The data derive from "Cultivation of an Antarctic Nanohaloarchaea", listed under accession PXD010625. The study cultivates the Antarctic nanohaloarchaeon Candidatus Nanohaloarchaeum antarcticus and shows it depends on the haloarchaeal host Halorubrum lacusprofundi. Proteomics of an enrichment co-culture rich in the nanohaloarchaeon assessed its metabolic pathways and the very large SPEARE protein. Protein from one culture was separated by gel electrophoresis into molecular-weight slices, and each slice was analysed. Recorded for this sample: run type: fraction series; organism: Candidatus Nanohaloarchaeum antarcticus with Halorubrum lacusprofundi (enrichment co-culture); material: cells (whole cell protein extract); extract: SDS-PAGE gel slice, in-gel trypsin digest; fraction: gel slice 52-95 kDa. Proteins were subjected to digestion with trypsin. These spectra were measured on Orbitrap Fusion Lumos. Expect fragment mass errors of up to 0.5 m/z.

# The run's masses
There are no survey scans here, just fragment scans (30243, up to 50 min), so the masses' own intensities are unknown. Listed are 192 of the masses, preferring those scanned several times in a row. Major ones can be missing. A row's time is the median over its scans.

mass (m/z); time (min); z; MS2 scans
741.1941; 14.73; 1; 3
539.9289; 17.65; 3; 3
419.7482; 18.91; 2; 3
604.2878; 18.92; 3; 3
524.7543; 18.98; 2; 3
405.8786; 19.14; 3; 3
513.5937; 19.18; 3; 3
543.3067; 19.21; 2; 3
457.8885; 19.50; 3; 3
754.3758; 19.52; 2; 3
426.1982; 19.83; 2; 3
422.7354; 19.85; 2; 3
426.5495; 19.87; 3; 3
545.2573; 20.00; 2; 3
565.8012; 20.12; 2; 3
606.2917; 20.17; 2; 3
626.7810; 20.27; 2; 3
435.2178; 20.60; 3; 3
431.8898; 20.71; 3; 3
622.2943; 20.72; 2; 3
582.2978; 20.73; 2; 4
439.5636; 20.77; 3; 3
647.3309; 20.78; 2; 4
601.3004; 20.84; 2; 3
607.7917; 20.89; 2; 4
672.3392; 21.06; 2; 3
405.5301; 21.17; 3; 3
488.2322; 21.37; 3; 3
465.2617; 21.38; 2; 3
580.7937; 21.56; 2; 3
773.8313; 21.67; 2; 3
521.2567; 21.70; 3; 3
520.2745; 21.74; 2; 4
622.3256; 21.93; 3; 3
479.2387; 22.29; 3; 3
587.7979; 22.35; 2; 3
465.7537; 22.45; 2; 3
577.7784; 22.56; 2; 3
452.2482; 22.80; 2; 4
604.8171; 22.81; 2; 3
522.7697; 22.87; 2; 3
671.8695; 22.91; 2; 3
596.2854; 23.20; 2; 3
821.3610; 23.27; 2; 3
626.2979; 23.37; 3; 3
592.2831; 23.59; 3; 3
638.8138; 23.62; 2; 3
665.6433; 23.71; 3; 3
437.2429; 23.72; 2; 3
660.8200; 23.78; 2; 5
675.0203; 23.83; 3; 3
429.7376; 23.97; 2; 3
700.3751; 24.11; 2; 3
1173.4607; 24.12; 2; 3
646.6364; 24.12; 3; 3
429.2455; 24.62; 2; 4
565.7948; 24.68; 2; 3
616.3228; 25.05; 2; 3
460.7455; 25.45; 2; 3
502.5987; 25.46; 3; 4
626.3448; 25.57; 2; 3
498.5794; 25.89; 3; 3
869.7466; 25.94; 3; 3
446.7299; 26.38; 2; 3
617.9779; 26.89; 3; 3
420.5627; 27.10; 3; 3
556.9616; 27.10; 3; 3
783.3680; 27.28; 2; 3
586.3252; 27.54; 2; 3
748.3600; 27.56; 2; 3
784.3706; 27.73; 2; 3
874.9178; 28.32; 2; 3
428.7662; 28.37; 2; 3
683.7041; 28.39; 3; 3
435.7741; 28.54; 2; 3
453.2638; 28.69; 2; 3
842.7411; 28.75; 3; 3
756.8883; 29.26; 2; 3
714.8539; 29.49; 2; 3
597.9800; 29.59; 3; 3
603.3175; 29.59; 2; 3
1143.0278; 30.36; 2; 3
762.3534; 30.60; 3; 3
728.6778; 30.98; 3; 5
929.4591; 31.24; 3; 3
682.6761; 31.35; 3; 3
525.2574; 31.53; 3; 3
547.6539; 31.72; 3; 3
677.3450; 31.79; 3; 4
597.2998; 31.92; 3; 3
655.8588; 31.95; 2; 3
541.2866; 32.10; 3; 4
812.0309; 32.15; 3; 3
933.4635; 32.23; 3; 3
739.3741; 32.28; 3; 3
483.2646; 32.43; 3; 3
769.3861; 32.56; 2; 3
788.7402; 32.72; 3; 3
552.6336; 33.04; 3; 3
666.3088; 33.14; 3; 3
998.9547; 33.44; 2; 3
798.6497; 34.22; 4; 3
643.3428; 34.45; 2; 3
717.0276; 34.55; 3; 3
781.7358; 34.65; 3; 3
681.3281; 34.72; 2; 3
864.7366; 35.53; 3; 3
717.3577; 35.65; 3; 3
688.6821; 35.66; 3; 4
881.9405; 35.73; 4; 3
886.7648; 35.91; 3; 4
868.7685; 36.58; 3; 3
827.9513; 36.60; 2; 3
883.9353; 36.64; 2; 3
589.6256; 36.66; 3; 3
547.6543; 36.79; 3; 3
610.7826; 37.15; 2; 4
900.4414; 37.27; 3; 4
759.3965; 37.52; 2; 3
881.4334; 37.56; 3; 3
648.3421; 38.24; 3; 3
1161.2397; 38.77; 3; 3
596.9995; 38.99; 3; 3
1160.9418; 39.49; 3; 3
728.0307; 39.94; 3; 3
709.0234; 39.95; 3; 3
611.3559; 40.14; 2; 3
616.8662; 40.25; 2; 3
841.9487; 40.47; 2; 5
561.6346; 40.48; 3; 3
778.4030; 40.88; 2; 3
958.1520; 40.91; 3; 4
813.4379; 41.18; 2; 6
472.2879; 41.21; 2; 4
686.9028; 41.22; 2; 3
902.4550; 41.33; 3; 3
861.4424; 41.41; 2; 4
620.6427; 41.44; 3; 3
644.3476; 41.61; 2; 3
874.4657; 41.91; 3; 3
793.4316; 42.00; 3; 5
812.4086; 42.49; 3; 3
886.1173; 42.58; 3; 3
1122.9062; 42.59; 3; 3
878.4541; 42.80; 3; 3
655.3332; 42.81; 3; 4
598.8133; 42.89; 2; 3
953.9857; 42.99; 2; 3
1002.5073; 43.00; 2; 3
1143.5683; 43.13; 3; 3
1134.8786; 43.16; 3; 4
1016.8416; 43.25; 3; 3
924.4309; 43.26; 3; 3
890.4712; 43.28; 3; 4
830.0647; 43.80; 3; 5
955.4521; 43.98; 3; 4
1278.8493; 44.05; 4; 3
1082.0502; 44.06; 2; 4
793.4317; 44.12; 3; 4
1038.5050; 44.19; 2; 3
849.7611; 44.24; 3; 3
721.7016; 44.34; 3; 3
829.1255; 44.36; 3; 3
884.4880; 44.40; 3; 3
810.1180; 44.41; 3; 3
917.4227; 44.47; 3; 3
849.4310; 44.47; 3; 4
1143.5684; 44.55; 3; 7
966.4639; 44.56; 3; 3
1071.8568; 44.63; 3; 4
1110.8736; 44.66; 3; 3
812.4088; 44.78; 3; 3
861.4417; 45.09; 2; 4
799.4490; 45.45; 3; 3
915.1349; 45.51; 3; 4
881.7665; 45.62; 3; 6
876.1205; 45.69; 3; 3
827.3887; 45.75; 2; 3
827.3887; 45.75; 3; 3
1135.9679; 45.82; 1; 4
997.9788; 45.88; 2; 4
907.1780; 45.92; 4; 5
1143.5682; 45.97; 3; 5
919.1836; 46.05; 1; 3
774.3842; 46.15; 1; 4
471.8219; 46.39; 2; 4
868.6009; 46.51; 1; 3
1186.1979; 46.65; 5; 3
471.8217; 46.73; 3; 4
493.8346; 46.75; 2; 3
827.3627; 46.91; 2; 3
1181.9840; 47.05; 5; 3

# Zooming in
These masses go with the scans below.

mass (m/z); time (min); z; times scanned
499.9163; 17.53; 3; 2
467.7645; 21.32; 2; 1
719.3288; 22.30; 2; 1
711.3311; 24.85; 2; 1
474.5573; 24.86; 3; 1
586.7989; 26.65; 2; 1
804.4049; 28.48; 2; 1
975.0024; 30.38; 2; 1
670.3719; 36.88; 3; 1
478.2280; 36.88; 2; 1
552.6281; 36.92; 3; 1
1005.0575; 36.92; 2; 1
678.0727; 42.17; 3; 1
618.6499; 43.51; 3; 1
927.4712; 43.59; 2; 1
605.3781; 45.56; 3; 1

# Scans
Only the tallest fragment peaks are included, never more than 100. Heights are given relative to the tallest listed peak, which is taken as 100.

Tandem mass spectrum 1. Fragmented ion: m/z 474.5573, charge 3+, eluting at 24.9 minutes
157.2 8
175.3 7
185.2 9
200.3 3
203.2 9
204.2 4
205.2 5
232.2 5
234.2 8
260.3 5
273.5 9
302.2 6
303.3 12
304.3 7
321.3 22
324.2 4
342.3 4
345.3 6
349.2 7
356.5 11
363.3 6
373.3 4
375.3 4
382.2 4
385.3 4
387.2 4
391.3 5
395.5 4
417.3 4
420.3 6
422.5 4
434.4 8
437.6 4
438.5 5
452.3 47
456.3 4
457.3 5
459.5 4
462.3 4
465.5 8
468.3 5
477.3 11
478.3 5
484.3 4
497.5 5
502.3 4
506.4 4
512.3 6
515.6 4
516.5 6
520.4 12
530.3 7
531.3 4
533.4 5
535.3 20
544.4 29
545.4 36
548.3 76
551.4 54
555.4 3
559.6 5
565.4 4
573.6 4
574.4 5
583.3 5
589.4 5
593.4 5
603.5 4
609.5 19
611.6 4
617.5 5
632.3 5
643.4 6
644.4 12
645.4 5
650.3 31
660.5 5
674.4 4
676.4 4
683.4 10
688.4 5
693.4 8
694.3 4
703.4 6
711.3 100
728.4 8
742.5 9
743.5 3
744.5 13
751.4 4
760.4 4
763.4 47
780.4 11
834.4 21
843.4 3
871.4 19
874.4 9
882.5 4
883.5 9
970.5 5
Sequence: KAYGGAYC[Carbamidomethyl]VMSSK
Confidence: near certain, 99%
Annotation:
- 200.3: b(2)
- 234.2: y(2)
- 303.3: y(3)-H2O
- 321.3: y(3)
- 345.3: b(3)-H2O
- 356.5: y(6)²⁺ or b(7)²⁺
- 363.3: b(3)
- 420.3: b(4)
- 452.3: y(4)
- 477.3: b(5)
- 548.3: b(6)
- 551.4: y(5)
- 693.4: b(7)-H2O or y(6)-H2O
- 711.3: y(6)
- 871.4: b(8)
- 874.4: y(7)
- 970.5: b(9)

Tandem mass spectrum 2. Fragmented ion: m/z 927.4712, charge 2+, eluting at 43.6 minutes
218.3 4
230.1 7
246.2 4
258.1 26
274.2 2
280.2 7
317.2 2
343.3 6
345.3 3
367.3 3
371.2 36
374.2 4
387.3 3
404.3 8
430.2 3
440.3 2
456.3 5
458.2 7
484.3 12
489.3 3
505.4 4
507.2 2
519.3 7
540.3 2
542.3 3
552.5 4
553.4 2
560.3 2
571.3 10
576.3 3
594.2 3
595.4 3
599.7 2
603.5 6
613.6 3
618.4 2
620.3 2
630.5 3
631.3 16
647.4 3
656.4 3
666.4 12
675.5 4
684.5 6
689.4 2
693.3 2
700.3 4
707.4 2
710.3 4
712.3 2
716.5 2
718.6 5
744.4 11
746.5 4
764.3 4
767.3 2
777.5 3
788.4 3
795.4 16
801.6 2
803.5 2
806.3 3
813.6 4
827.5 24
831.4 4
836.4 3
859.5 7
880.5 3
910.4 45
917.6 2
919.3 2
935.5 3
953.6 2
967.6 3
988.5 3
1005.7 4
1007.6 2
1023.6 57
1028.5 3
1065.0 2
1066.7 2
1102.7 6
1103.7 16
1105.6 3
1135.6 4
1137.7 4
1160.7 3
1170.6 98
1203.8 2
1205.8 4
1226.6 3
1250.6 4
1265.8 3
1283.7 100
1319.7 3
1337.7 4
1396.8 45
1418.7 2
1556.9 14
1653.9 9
Sequence: LSPC[Carbamidomethyl]ILFIDEFDSVAK
Confidence: near certain, 99%
Annotation:
- 218.3: y(2)
- 280.2: b(3)-H2O
- 317.2: y(3)
- 387.3: y(4)-NH3
- 404.3: y(4)
- 430.2: a(4)
- 440.3: b(4)-H2O
- 458.2: b(4)
- 519.3: y(5)
- 571.3: b(5)
- 656.4: a(6)
- 666.4: y(6) or b(6)-H2O
- 684.5: b(6)
- 777.5: y(7)-H2O
- 795.4: y(7)
- 803.5: a(7)
- 827.5: y(14)²⁺
- 831.4: b(7)
- 910.4: y(8)
- 1023.6: y(9)
- 1160.7: a(10)
- 1170.6: y(10)
- 1265.8: y(11)-H2O
- 1283.7: y(11)
- 1396.8: y(12)
- 1556.9: y(13)
- 1653.9: y(14)

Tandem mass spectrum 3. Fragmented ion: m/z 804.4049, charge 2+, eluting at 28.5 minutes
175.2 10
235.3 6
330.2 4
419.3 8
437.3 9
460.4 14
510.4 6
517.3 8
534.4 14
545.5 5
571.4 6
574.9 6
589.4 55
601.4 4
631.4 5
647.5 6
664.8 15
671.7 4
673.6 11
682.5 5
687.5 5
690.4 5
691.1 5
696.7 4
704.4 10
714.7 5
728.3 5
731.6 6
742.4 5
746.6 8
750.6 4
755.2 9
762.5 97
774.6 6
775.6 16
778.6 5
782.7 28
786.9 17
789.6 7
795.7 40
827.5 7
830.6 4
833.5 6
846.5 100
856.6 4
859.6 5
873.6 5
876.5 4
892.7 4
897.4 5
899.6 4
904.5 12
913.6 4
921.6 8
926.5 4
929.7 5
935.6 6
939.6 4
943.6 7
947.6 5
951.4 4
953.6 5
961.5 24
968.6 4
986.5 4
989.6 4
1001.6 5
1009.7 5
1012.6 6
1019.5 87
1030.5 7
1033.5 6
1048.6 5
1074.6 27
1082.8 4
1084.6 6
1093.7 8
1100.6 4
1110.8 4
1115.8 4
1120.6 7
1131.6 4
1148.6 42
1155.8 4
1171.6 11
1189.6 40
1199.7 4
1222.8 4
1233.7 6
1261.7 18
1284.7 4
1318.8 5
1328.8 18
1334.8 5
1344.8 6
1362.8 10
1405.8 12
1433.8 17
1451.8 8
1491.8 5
Sequence: VYRDLDAADELTAR
Confidence: near certain, 99%
Annotation:
- 175.2: y(1)
- 235.3: a(2)
- 419.3: b(3)
- 460.4: y(4)
- 517.3: b(4)-NH3
- 534.4: b(4)
- 571.4: y(5)-H2O
- 589.4: y(5)
- 647.5: b(5)
- 673.6: y(12)²⁺
- 704.4: y(6)
- 755.2: y(13)²⁺
- 762.5: b(6)
- 775.6: y(7)
- 795.7: precursor-H2O²⁺
- 833.5: b(7)
- 846.5: y(8)
- 876.5: a(8)
- 904.5: b(8)
- 943.6: y(9)-H2O
- 961.5: y(9)
- 1001.6: b(9)-H2O
- 1019.5: b(9)
- 1074.6: y(10)
- 1120.6: a(10)
- 1131.6: b(10)-NH3
- 1148.6: b(10)
- 1171.6: y(11)-H2O
- 1189.6: y(11)
- 1233.7: a(11)
- 1261.7: b(11)
- 1328.8: y(12)-NH3
- 1344.8: b(12)-H2O
- 1362.8: b(12)
- 1405.8: a(13)
- 1433.8: b(13)
- 1491.8: y(13)-NH3

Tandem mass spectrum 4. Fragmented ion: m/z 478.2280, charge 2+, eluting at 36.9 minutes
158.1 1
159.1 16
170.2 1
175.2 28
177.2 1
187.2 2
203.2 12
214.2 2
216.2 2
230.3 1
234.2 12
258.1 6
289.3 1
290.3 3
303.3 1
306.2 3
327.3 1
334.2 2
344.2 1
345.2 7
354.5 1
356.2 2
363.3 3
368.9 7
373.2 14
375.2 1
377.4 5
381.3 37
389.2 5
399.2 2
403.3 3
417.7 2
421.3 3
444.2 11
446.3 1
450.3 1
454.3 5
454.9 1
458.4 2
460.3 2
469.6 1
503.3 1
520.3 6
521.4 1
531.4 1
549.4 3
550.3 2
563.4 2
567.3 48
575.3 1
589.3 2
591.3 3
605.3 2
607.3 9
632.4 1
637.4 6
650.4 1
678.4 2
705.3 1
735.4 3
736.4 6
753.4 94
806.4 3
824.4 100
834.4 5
Sequence: MAWWFSK
Confidence: near certain, 99%
Annotation:
- 159.1: imm W
- 175.2: a(2)
- 203.2: b(2)
- 216.2: y(2)-H2O
- 234.2: y(2)
- 363.3: y(3)-H2O
- 377.4: y(5)²⁺
- 381.3: y(3)
- 389.2: b(3)
- 549.4: y(4)-H2O
- 567.3: y(4)
- 735.4: y(5)-H2O
- 736.4: y(5)-NH3
- 753.4: y(5)
- 806.4: y(6)-H2O
- 824.4: y(6)

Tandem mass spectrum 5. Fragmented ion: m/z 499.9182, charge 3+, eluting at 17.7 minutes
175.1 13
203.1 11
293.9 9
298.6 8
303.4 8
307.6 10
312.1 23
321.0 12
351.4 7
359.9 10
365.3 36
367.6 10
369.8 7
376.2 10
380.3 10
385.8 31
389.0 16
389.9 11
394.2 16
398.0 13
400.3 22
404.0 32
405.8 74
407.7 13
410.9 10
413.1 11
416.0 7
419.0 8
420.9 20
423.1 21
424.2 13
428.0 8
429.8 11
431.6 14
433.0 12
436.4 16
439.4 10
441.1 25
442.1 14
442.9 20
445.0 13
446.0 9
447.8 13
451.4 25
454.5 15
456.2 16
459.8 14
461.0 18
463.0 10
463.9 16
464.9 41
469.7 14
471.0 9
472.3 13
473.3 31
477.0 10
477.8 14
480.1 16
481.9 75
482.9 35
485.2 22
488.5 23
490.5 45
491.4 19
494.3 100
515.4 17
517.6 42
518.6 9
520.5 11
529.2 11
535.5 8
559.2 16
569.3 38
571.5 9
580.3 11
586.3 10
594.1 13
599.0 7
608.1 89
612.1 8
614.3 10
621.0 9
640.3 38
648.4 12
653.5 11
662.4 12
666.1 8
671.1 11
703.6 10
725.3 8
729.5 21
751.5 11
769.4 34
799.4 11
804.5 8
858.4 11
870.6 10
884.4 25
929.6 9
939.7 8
Sequence: TREKVDEAQEHR
Confidence: near certain, 99%
Annotation:
- 175.1: y(1)
- 307.6: b(5)²⁺
- 312.1: y(2)
- 365.3: b(6)²⁺
- 429.8: b(7)²⁺
- 441.1: y(3)
- 442.9: y(7)²⁺
- 529.2: b(9)²⁺
- 569.3: y(4)
- 614.3: b(5)
- 621.0: y(10)²⁺
- 640.3: y(5)
- 662.4: b(11)²⁺
- 769.4: y(6)
- 858.4: b(7)
- 884.4: y(7)

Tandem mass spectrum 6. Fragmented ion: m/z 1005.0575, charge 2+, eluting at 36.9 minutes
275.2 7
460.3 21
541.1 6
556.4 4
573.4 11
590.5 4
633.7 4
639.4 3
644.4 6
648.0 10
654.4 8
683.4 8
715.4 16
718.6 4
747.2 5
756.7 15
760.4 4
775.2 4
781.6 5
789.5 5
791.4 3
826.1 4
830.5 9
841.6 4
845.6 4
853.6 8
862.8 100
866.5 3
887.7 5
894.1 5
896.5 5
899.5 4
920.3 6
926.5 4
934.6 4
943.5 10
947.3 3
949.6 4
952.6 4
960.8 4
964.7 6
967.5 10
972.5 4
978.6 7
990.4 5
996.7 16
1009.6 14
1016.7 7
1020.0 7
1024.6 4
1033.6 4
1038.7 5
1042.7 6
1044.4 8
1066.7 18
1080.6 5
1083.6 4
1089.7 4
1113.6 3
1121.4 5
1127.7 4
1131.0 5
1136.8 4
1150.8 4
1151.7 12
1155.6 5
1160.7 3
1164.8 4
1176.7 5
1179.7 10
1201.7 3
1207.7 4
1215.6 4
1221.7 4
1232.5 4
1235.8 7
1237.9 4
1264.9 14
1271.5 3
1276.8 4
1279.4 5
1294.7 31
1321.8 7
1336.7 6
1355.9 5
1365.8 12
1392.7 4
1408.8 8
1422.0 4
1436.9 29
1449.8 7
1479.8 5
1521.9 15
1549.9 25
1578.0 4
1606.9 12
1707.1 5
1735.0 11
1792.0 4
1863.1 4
Sequence: AVDPDRSLLVLDAAIGQGAK
Confidence: near certain, 99%
Annotation:
- 275.2: y(3)
- 460.3: y(5)
- 556.4: y(6)-NH3
- 573.4: y(6)
- 644.4: y(7)
- 648.0: b(12)²⁺
- 654.4: b(6)
- 683.4: b(13)²⁺
- 715.4: y(8)
- 756.7: y(15)²⁺
- 830.5: y(9)
- 862.8: y(17)²⁺
- 926.5: y(10)-NH3
- 943.5: y(10)
- 949.6: b(9)-H2O
- 967.5: b(9)
- 1024.6: y(11)-H2O
- 1042.7: y(11)
- 1066.7: b(10)
- 1151.7: a(11)
- 1155.6: y(12)
- 1179.7: b(11)
- 1276.8: b(12)-H2O
- 1294.7: b(12)
- 1355.9: y(14)
- 1365.8: b(13)
- 1408.8: a(14)
- 1436.9: b(14)
- 1521.9: a(15)
- 1549.9: b(15)
- 1606.9: b(16)
- 1735.0: b(17)
- 1792.0: b(18)
- 1863.1: b(19)

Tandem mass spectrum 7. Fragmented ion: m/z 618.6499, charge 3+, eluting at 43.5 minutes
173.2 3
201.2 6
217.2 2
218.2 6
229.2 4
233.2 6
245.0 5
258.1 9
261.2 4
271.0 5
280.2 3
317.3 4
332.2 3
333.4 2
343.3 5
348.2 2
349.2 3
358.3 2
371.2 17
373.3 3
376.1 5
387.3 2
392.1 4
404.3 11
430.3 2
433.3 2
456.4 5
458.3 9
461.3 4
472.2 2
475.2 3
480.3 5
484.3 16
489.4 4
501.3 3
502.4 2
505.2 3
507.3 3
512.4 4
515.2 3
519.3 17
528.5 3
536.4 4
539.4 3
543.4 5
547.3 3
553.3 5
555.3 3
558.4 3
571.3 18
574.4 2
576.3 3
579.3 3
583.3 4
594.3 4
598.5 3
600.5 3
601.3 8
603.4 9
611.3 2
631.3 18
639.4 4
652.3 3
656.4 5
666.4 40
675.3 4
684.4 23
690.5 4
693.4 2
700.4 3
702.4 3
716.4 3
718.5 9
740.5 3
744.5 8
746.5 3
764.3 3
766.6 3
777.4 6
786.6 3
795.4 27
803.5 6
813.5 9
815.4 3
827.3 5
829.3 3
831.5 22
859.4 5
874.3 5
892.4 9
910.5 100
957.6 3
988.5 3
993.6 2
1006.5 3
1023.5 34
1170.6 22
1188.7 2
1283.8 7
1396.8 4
Same neutral mass as scan 2, in a different charge state and at about the same time. Recurring here: that scan's y(4), y(5), y(7), y(8), y(9), y(10), y(11) and y(12).
Sequence: LSPC[Carbamidomethyl]ILFIDEFDSVAK
Confidence: near certain, 99%
Annotation:
- 173.2: a(2)
- 218.2: y(2)
- 280.2: b(3)-H2O
- 317.3: y(3)
- 387.3: y(4)-NH3
- 404.3: y(4)
- 458.3: b(4)
- 501.3: y(5)-H2O
- 512.4: y(9)²⁺
- 519.3: y(5)
- 553.3: b(5)-H2O
- 571.3: b(5)
- 666.4: y(6)
- 684.4: b(6)
- 795.4: y(7)
- 813.5: b(7)-H2O
- 831.5: b(7)
- 892.4: y(8)-H2O
- 910.5: y(8)
- 1023.5: y(9)
- 1170.6: y(10)
- 1188.7: b(10)
- 1283.8: y(11)
- 1396.8: y(12)

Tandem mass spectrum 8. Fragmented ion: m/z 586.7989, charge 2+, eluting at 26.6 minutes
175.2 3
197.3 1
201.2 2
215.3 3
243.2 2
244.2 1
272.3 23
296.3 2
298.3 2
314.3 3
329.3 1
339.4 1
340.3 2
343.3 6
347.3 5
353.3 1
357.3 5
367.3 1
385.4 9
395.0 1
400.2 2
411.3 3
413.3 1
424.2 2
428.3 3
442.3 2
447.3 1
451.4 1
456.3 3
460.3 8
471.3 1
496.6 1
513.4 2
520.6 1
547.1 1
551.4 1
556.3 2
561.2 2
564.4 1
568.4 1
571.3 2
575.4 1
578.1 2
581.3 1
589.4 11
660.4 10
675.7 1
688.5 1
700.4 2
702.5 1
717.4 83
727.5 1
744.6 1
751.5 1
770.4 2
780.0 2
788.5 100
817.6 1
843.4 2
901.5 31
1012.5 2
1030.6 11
Sequence: AAEIAGAEIGDR
Confidence: near certain, 99%
Annotation:
- 175.2: y(1)
- 272.3: b(3) or y(2)-H2O
- 347.3: y(3)
- 357.3: a(4)
- 385.4: b(4)
- 428.3: a(5)
- 456.3: b(5)
- 460.3: y(4)
- 589.4: y(5)
- 660.4: y(6)
- 717.4: y(7)
- 770.4: y(8)-H2O
- 788.5: y(8)
- 901.5: y(9)
- 1012.5: y(10)-H2O
- 1030.6: y(10)

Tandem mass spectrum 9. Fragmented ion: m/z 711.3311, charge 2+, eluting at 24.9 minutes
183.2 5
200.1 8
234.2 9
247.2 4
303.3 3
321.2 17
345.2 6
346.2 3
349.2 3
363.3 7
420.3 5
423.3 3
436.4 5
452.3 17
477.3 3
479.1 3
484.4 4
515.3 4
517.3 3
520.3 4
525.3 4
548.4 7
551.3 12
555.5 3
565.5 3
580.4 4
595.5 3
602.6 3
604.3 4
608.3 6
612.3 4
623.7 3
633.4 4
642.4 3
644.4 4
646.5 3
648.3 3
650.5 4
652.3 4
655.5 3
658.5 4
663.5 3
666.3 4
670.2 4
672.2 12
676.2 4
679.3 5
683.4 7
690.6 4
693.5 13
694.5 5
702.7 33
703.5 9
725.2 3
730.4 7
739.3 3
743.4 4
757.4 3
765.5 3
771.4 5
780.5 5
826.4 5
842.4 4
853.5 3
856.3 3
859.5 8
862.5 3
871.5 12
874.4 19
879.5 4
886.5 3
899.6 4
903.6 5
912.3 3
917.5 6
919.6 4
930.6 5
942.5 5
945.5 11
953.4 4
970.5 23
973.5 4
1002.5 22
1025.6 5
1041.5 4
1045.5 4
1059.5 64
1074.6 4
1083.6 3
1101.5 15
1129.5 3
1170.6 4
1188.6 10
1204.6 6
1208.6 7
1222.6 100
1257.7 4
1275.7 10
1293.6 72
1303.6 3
Same neutral mass as scan 1, at another charge and at about the same time. Shared peaks include scan 1's b(6), b(8), b(9), y(2), y(3), y(4), y(5) and y(7).
Sequence: KAYGGAYC[Carbamidomethyl]VMSSK
Confidence: near certain, 99%
Annotation:
- 183.2: b(2)-NH3
- 200.1: b(2)
- 234.2: y(2)
- 303.3: y(3)-H2O
- 321.2: y(3)
- 345.2: b(3)-H2O
- 363.3: b(3)
- 420.3: b(4)
- 452.3: y(4)
- 477.3: b(5)
- 520.3: a(6)
- 548.4: b(6)
- 551.3: y(5)
- 683.4: a(7)
- 693.5: b(7)-H2O or y(6)-H2O
- 702.7: precursor-H2O²⁺
- 853.5: b(8)-H2O
- 871.5: b(8)
- 874.4: y(7)
- 942.5: a(9)
- 945.5: y(8)
- 953.4: b(9)-NH3
- 970.5: b(9)
- 1002.5: y(9)
- 1041.5: y(10)-H2O
- 1059.5: y(10)
- 1083.6: b(10)-H2O
- 1101.5: b(10)
- 1170.6: b(11)-H2O
- 1188.6: b(11)
- 1204.6: y(11)-H2O
- 1222.6: y(11)
- 1257.7: b(12)-H2O
- 1275.7: b(12)
- 1293.6: y(12)

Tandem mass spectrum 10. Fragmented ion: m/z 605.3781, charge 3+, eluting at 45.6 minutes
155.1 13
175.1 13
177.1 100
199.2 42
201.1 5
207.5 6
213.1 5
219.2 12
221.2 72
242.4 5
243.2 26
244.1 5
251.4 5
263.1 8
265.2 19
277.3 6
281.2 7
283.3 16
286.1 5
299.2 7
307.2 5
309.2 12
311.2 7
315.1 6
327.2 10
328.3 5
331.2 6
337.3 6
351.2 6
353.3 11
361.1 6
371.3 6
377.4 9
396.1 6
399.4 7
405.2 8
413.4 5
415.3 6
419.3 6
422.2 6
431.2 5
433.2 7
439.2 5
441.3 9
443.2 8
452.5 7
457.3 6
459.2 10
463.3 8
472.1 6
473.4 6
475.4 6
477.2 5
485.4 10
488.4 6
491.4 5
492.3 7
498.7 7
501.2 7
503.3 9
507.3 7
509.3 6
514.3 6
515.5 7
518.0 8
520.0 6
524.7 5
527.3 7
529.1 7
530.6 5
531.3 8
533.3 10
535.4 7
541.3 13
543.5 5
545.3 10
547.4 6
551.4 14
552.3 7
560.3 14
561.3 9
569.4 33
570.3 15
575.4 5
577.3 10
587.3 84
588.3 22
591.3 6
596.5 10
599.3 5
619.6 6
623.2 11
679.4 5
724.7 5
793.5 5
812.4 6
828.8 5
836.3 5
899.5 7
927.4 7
Sequence: no reliable match

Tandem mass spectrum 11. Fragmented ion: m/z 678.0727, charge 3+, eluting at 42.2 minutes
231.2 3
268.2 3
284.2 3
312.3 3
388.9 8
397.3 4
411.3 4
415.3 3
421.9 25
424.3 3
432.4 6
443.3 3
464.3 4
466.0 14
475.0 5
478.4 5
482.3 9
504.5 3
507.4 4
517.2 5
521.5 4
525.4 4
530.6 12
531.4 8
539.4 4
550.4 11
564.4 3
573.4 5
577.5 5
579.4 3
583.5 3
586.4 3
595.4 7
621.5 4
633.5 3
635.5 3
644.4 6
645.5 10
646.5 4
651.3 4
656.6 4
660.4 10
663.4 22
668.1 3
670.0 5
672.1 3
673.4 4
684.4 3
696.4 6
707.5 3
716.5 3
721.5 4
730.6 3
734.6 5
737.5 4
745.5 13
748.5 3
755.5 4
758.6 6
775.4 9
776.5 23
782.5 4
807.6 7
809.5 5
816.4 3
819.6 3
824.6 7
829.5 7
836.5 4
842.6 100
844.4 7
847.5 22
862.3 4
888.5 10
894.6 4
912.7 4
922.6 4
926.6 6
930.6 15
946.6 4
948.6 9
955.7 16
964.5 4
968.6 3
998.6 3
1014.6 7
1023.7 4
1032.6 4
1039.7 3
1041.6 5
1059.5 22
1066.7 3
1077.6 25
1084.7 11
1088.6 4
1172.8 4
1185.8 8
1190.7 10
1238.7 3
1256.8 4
Sequence: EHLGILLATELPTIVAITK
Confidence: near certain, 99%
Annotation:
- 231.2: y(2)-NH3
- 421.9: y(8)²⁺
- 432.4: y(4)
- 466.0: b(9)-H2O²⁺
- 478.4: y(9)²⁺
- 530.6: b(10)-H2O²⁺
- 550.4: b(5)
- 645.5: b(6)-H2O
- 646.5: b(6)-H2O iso1
- 663.4: b(6)
- 745.5: y(7)
- 776.5: b(7)
- 829.5: b(8)-H2O
- 836.5: b(16)²⁺
- 842.6: y(8)
- 847.5: b(8)
- 930.6: b(9)-H2O
- 948.6: b(9)
- 955.7: y(9)
- 1059.5: b(10)-H2O
- 1077.6: b(10)
- 1084.7: y(10)
- 1185.8: y(11)
- 1190.7: b(11)
- 1256.8: y(12)

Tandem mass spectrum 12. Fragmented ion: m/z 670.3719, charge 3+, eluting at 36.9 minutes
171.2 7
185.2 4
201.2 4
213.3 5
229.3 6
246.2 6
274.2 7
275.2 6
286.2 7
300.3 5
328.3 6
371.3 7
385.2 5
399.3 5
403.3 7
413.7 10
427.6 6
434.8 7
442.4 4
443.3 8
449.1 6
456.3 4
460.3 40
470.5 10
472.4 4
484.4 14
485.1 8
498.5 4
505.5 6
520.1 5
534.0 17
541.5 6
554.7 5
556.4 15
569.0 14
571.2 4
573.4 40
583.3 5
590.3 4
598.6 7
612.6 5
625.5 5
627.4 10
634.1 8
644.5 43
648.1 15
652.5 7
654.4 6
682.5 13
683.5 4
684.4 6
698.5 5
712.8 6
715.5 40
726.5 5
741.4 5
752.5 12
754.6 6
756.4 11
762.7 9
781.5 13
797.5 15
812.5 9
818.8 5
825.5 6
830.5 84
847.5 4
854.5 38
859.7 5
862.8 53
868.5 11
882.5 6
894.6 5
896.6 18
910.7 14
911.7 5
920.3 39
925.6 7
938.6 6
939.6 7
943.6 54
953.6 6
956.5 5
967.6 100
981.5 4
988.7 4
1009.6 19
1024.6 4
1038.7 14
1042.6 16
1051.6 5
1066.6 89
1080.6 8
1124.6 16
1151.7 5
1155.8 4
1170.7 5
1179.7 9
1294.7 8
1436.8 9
Same neutral mass as scan 6, in a different charge state and at about the same time. Recurring here: scan 6's y(7), y(8), y(9), y(10), y(11), y(12), y(15)²⁺ and y(17)²⁺.
Sequence: AVDPDRSLLVLDAAIGQGAK
Confidence: near certain, 99%
Annotation:
- 171.2: b(2)
- 201.2: y(2)-NH3
- 286.2: b(3)
- 371.3: b(7)²⁺
- 403.3: y(4)
- 443.3: y(5)-NH3
- 460.3: y(5)
- 472.4: y(10)²⁺
- 484.4: b(9)²⁺
- 534.0: b(10)²⁺
- 556.4: y(6)-NH3
- 573.4: y(6)
- 627.4: y(7)-NH3
- 644.5: y(7)
- 648.1: b(12)²⁺
- 654.4: b(6)
- 715.5: y(8)
- 741.4: b(7)
- 756.4: y(15)²⁺
- 812.5: y(9)-H2O
- 830.5: y(9)
- 854.5: b(8)
- 862.8: y(17)²⁺
- 896.6: b(18)²⁺
- 920.3: y(18)²⁺
- 925.6: y(10)-H2O
- 939.6: a(9)
- 943.6: y(10)
- 967.6: b(9)
- 1024.6: y(11)-H2O
- 1038.7: a(10)
- 1042.6: y(11)
- 1066.6: b(10)
- 1155.8: y(12)
- 1179.7: b(11)
- 1294.7: b(12)
- 1436.8: b(14)

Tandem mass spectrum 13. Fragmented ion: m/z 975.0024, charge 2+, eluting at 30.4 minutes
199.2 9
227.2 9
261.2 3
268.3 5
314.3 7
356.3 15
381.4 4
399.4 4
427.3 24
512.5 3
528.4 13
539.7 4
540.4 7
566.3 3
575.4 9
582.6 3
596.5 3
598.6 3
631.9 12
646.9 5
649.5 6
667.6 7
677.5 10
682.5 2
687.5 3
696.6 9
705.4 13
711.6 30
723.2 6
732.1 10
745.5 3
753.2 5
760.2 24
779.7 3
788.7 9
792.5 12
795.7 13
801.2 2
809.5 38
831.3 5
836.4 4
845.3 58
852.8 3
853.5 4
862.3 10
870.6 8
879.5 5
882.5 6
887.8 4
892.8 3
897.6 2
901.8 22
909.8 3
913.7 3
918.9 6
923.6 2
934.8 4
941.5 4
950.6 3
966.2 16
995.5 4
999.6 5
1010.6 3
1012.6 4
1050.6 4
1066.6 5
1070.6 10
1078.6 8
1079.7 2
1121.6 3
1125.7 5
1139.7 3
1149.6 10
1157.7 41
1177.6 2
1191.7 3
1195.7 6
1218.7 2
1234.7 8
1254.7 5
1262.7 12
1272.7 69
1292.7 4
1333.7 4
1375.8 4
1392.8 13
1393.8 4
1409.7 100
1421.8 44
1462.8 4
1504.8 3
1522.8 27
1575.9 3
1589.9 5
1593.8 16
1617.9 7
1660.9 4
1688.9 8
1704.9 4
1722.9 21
Sequence: no reliable match

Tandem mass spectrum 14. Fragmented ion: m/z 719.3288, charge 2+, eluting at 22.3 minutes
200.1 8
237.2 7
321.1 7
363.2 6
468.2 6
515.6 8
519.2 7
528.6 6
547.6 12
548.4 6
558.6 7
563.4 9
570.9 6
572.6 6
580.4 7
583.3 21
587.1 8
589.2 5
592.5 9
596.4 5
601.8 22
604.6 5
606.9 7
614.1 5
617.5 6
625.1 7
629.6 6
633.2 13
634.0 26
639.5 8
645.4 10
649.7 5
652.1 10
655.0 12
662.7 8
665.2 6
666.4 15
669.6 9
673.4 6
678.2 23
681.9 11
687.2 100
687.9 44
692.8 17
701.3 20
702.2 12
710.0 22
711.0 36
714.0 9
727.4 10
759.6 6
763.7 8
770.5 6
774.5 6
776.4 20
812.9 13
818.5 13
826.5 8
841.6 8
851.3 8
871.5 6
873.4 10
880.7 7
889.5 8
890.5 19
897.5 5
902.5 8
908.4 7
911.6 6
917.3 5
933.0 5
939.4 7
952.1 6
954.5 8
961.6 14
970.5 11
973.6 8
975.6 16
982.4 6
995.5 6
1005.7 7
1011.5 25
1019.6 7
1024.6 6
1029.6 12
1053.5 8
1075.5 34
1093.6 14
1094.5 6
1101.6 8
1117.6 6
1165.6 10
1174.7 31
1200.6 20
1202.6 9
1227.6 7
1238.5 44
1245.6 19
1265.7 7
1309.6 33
Relative to scan 1, this peptide measures about 15.99 Da heavier. Shared peaks include that scan's b(2), b(3), b(8), b(9) and y(3). Shifted by that mass: scan 1's y(4) to 468.2, y(6) to 727.4, y(7) to 890.5.
Sequence: KAYGGAYC[Carbamidomethyl]VM[Oxidation]SSK
Confidence: near certain, 99%
Annotation:
- 200.1: b(2)
- 321.1: y(3)
- 363.2: b(3)
- 468.2: y(4)
- 727.4: y(6)
- 871.5: b(8)
- 873.4: y(7)-NH3
- 890.5: y(7)
- 961.6: y(8)
- 970.5: b(9)
- 1075.5: y(10)
- 1117.6: b(10)
- 1238.5: y(11)
- 1309.6: y(12)

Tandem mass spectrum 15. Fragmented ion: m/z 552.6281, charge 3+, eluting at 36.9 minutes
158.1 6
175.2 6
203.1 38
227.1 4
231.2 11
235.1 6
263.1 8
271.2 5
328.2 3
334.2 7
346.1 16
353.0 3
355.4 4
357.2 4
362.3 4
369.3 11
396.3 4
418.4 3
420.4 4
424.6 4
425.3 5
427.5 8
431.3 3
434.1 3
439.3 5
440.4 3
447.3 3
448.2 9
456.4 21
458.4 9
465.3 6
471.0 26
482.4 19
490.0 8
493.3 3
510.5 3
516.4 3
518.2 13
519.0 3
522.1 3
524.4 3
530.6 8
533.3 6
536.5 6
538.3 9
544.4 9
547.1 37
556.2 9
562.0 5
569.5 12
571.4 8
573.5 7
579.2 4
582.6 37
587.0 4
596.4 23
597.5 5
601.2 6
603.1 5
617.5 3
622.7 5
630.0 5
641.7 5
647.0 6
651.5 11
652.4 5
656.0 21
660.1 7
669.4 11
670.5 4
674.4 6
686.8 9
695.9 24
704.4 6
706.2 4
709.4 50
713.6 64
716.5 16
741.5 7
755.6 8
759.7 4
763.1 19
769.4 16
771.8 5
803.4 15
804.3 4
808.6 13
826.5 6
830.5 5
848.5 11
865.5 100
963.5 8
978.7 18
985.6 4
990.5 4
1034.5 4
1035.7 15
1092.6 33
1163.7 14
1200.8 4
Sequence: MVDFAGGIGVLNLGHR
Confidence: near certain, 99%
Annotation:
- 158.1: y(1)-NH3
- 175.2: y(1)
- 203.1: a(2)
- 231.2: b(2)
- 346.1: b(3) or y(10)³⁺
- 369.3: y(3)
- 482.4: y(4)
- 490.0: y(9)²⁺
- 493.3: b(4)
- 518.2: y(10)²⁺
- 582.6: y(12)²⁺
- 596.4: y(5)
- 597.5: y(5) iso1
- 656.0: y(13)²⁺
- 709.4: y(6)
- 713.6: y(14)²⁺
- 741.5: b(15)²⁺
- 763.1: y(15)²⁺
- 808.6: y(7)
- 848.5: b(9) or y(8)-NH3
- 865.5: y(8)
- 978.7: y(9)
- 1035.7: y(10)
- 1092.6: y(11)
- 1163.7: y(12)

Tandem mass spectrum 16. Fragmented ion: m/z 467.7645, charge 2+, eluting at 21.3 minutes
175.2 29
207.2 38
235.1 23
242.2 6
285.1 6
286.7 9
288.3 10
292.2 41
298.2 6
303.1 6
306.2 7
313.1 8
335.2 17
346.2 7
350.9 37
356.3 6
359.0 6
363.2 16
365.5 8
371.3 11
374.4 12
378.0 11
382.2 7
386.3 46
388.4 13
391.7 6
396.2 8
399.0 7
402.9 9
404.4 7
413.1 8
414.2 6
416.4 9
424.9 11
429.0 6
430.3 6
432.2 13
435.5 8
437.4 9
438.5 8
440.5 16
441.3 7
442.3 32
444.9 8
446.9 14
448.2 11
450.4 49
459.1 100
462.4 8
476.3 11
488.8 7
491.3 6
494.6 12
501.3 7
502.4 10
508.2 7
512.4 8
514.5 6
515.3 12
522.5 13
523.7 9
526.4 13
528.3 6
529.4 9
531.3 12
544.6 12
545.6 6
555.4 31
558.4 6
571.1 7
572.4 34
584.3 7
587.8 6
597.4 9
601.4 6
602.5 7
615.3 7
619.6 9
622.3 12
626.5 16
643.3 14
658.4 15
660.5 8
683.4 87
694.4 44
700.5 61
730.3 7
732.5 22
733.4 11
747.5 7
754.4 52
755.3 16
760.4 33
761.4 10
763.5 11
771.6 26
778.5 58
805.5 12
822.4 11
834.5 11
Sequence: YAGALAGRR
Confidence: near certain, 99%
Annotation:
- 175.2: y(1)
- 207.2: a(2)
- 235.1: b(2)
- 286.7: y(5)²⁺
- 292.2: b(3)
- 350.9: y(7)²⁺
- 363.2: b(4)
- 371.3: y(3)-NH3
- 386.3: y(8)²⁺
- 388.4: y(3)
- 459.1: precursor-H2O²⁺
- 476.3: b(5)
- 529.4: b(6)-H2O
- 572.4: y(5)
- 643.3: y(6)
- 700.5: y(7)
- 760.4: b(8)
- 761.4: b(8) iso1
- 771.6: y(8)

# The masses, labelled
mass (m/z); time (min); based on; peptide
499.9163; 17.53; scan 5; TREKVDEAQEHR
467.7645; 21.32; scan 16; YAGALAGRR
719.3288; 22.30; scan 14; KAYGGAYC[Carbamidomethyl]VM[Oxidation]SSK
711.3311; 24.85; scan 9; KAYGGAYC[Carbamidomethyl]VMSSK
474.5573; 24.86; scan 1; KAYGGAYC[Carbamidomethyl]VMSSK
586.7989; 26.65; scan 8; AAEIAGAEIGDR
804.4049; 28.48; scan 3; VYRDLDAADELTAR
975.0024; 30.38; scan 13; not assigned
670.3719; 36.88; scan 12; AVDPDRSLLVLDAAIGQGAK
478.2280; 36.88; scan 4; MAWWFSK
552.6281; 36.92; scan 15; MVDFAGGIGVLNLGHR
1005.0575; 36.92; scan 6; AVDPDRSLLVLDAAIGQGAK
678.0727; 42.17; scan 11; EHLGILLATELPTIVAITK
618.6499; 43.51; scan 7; LSPC[Carbamidomethyl]ILFIDEFDSVAK
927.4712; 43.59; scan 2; LSPC[Carbamidomethyl]ILFIDEFDSVAK
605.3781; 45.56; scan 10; not assigned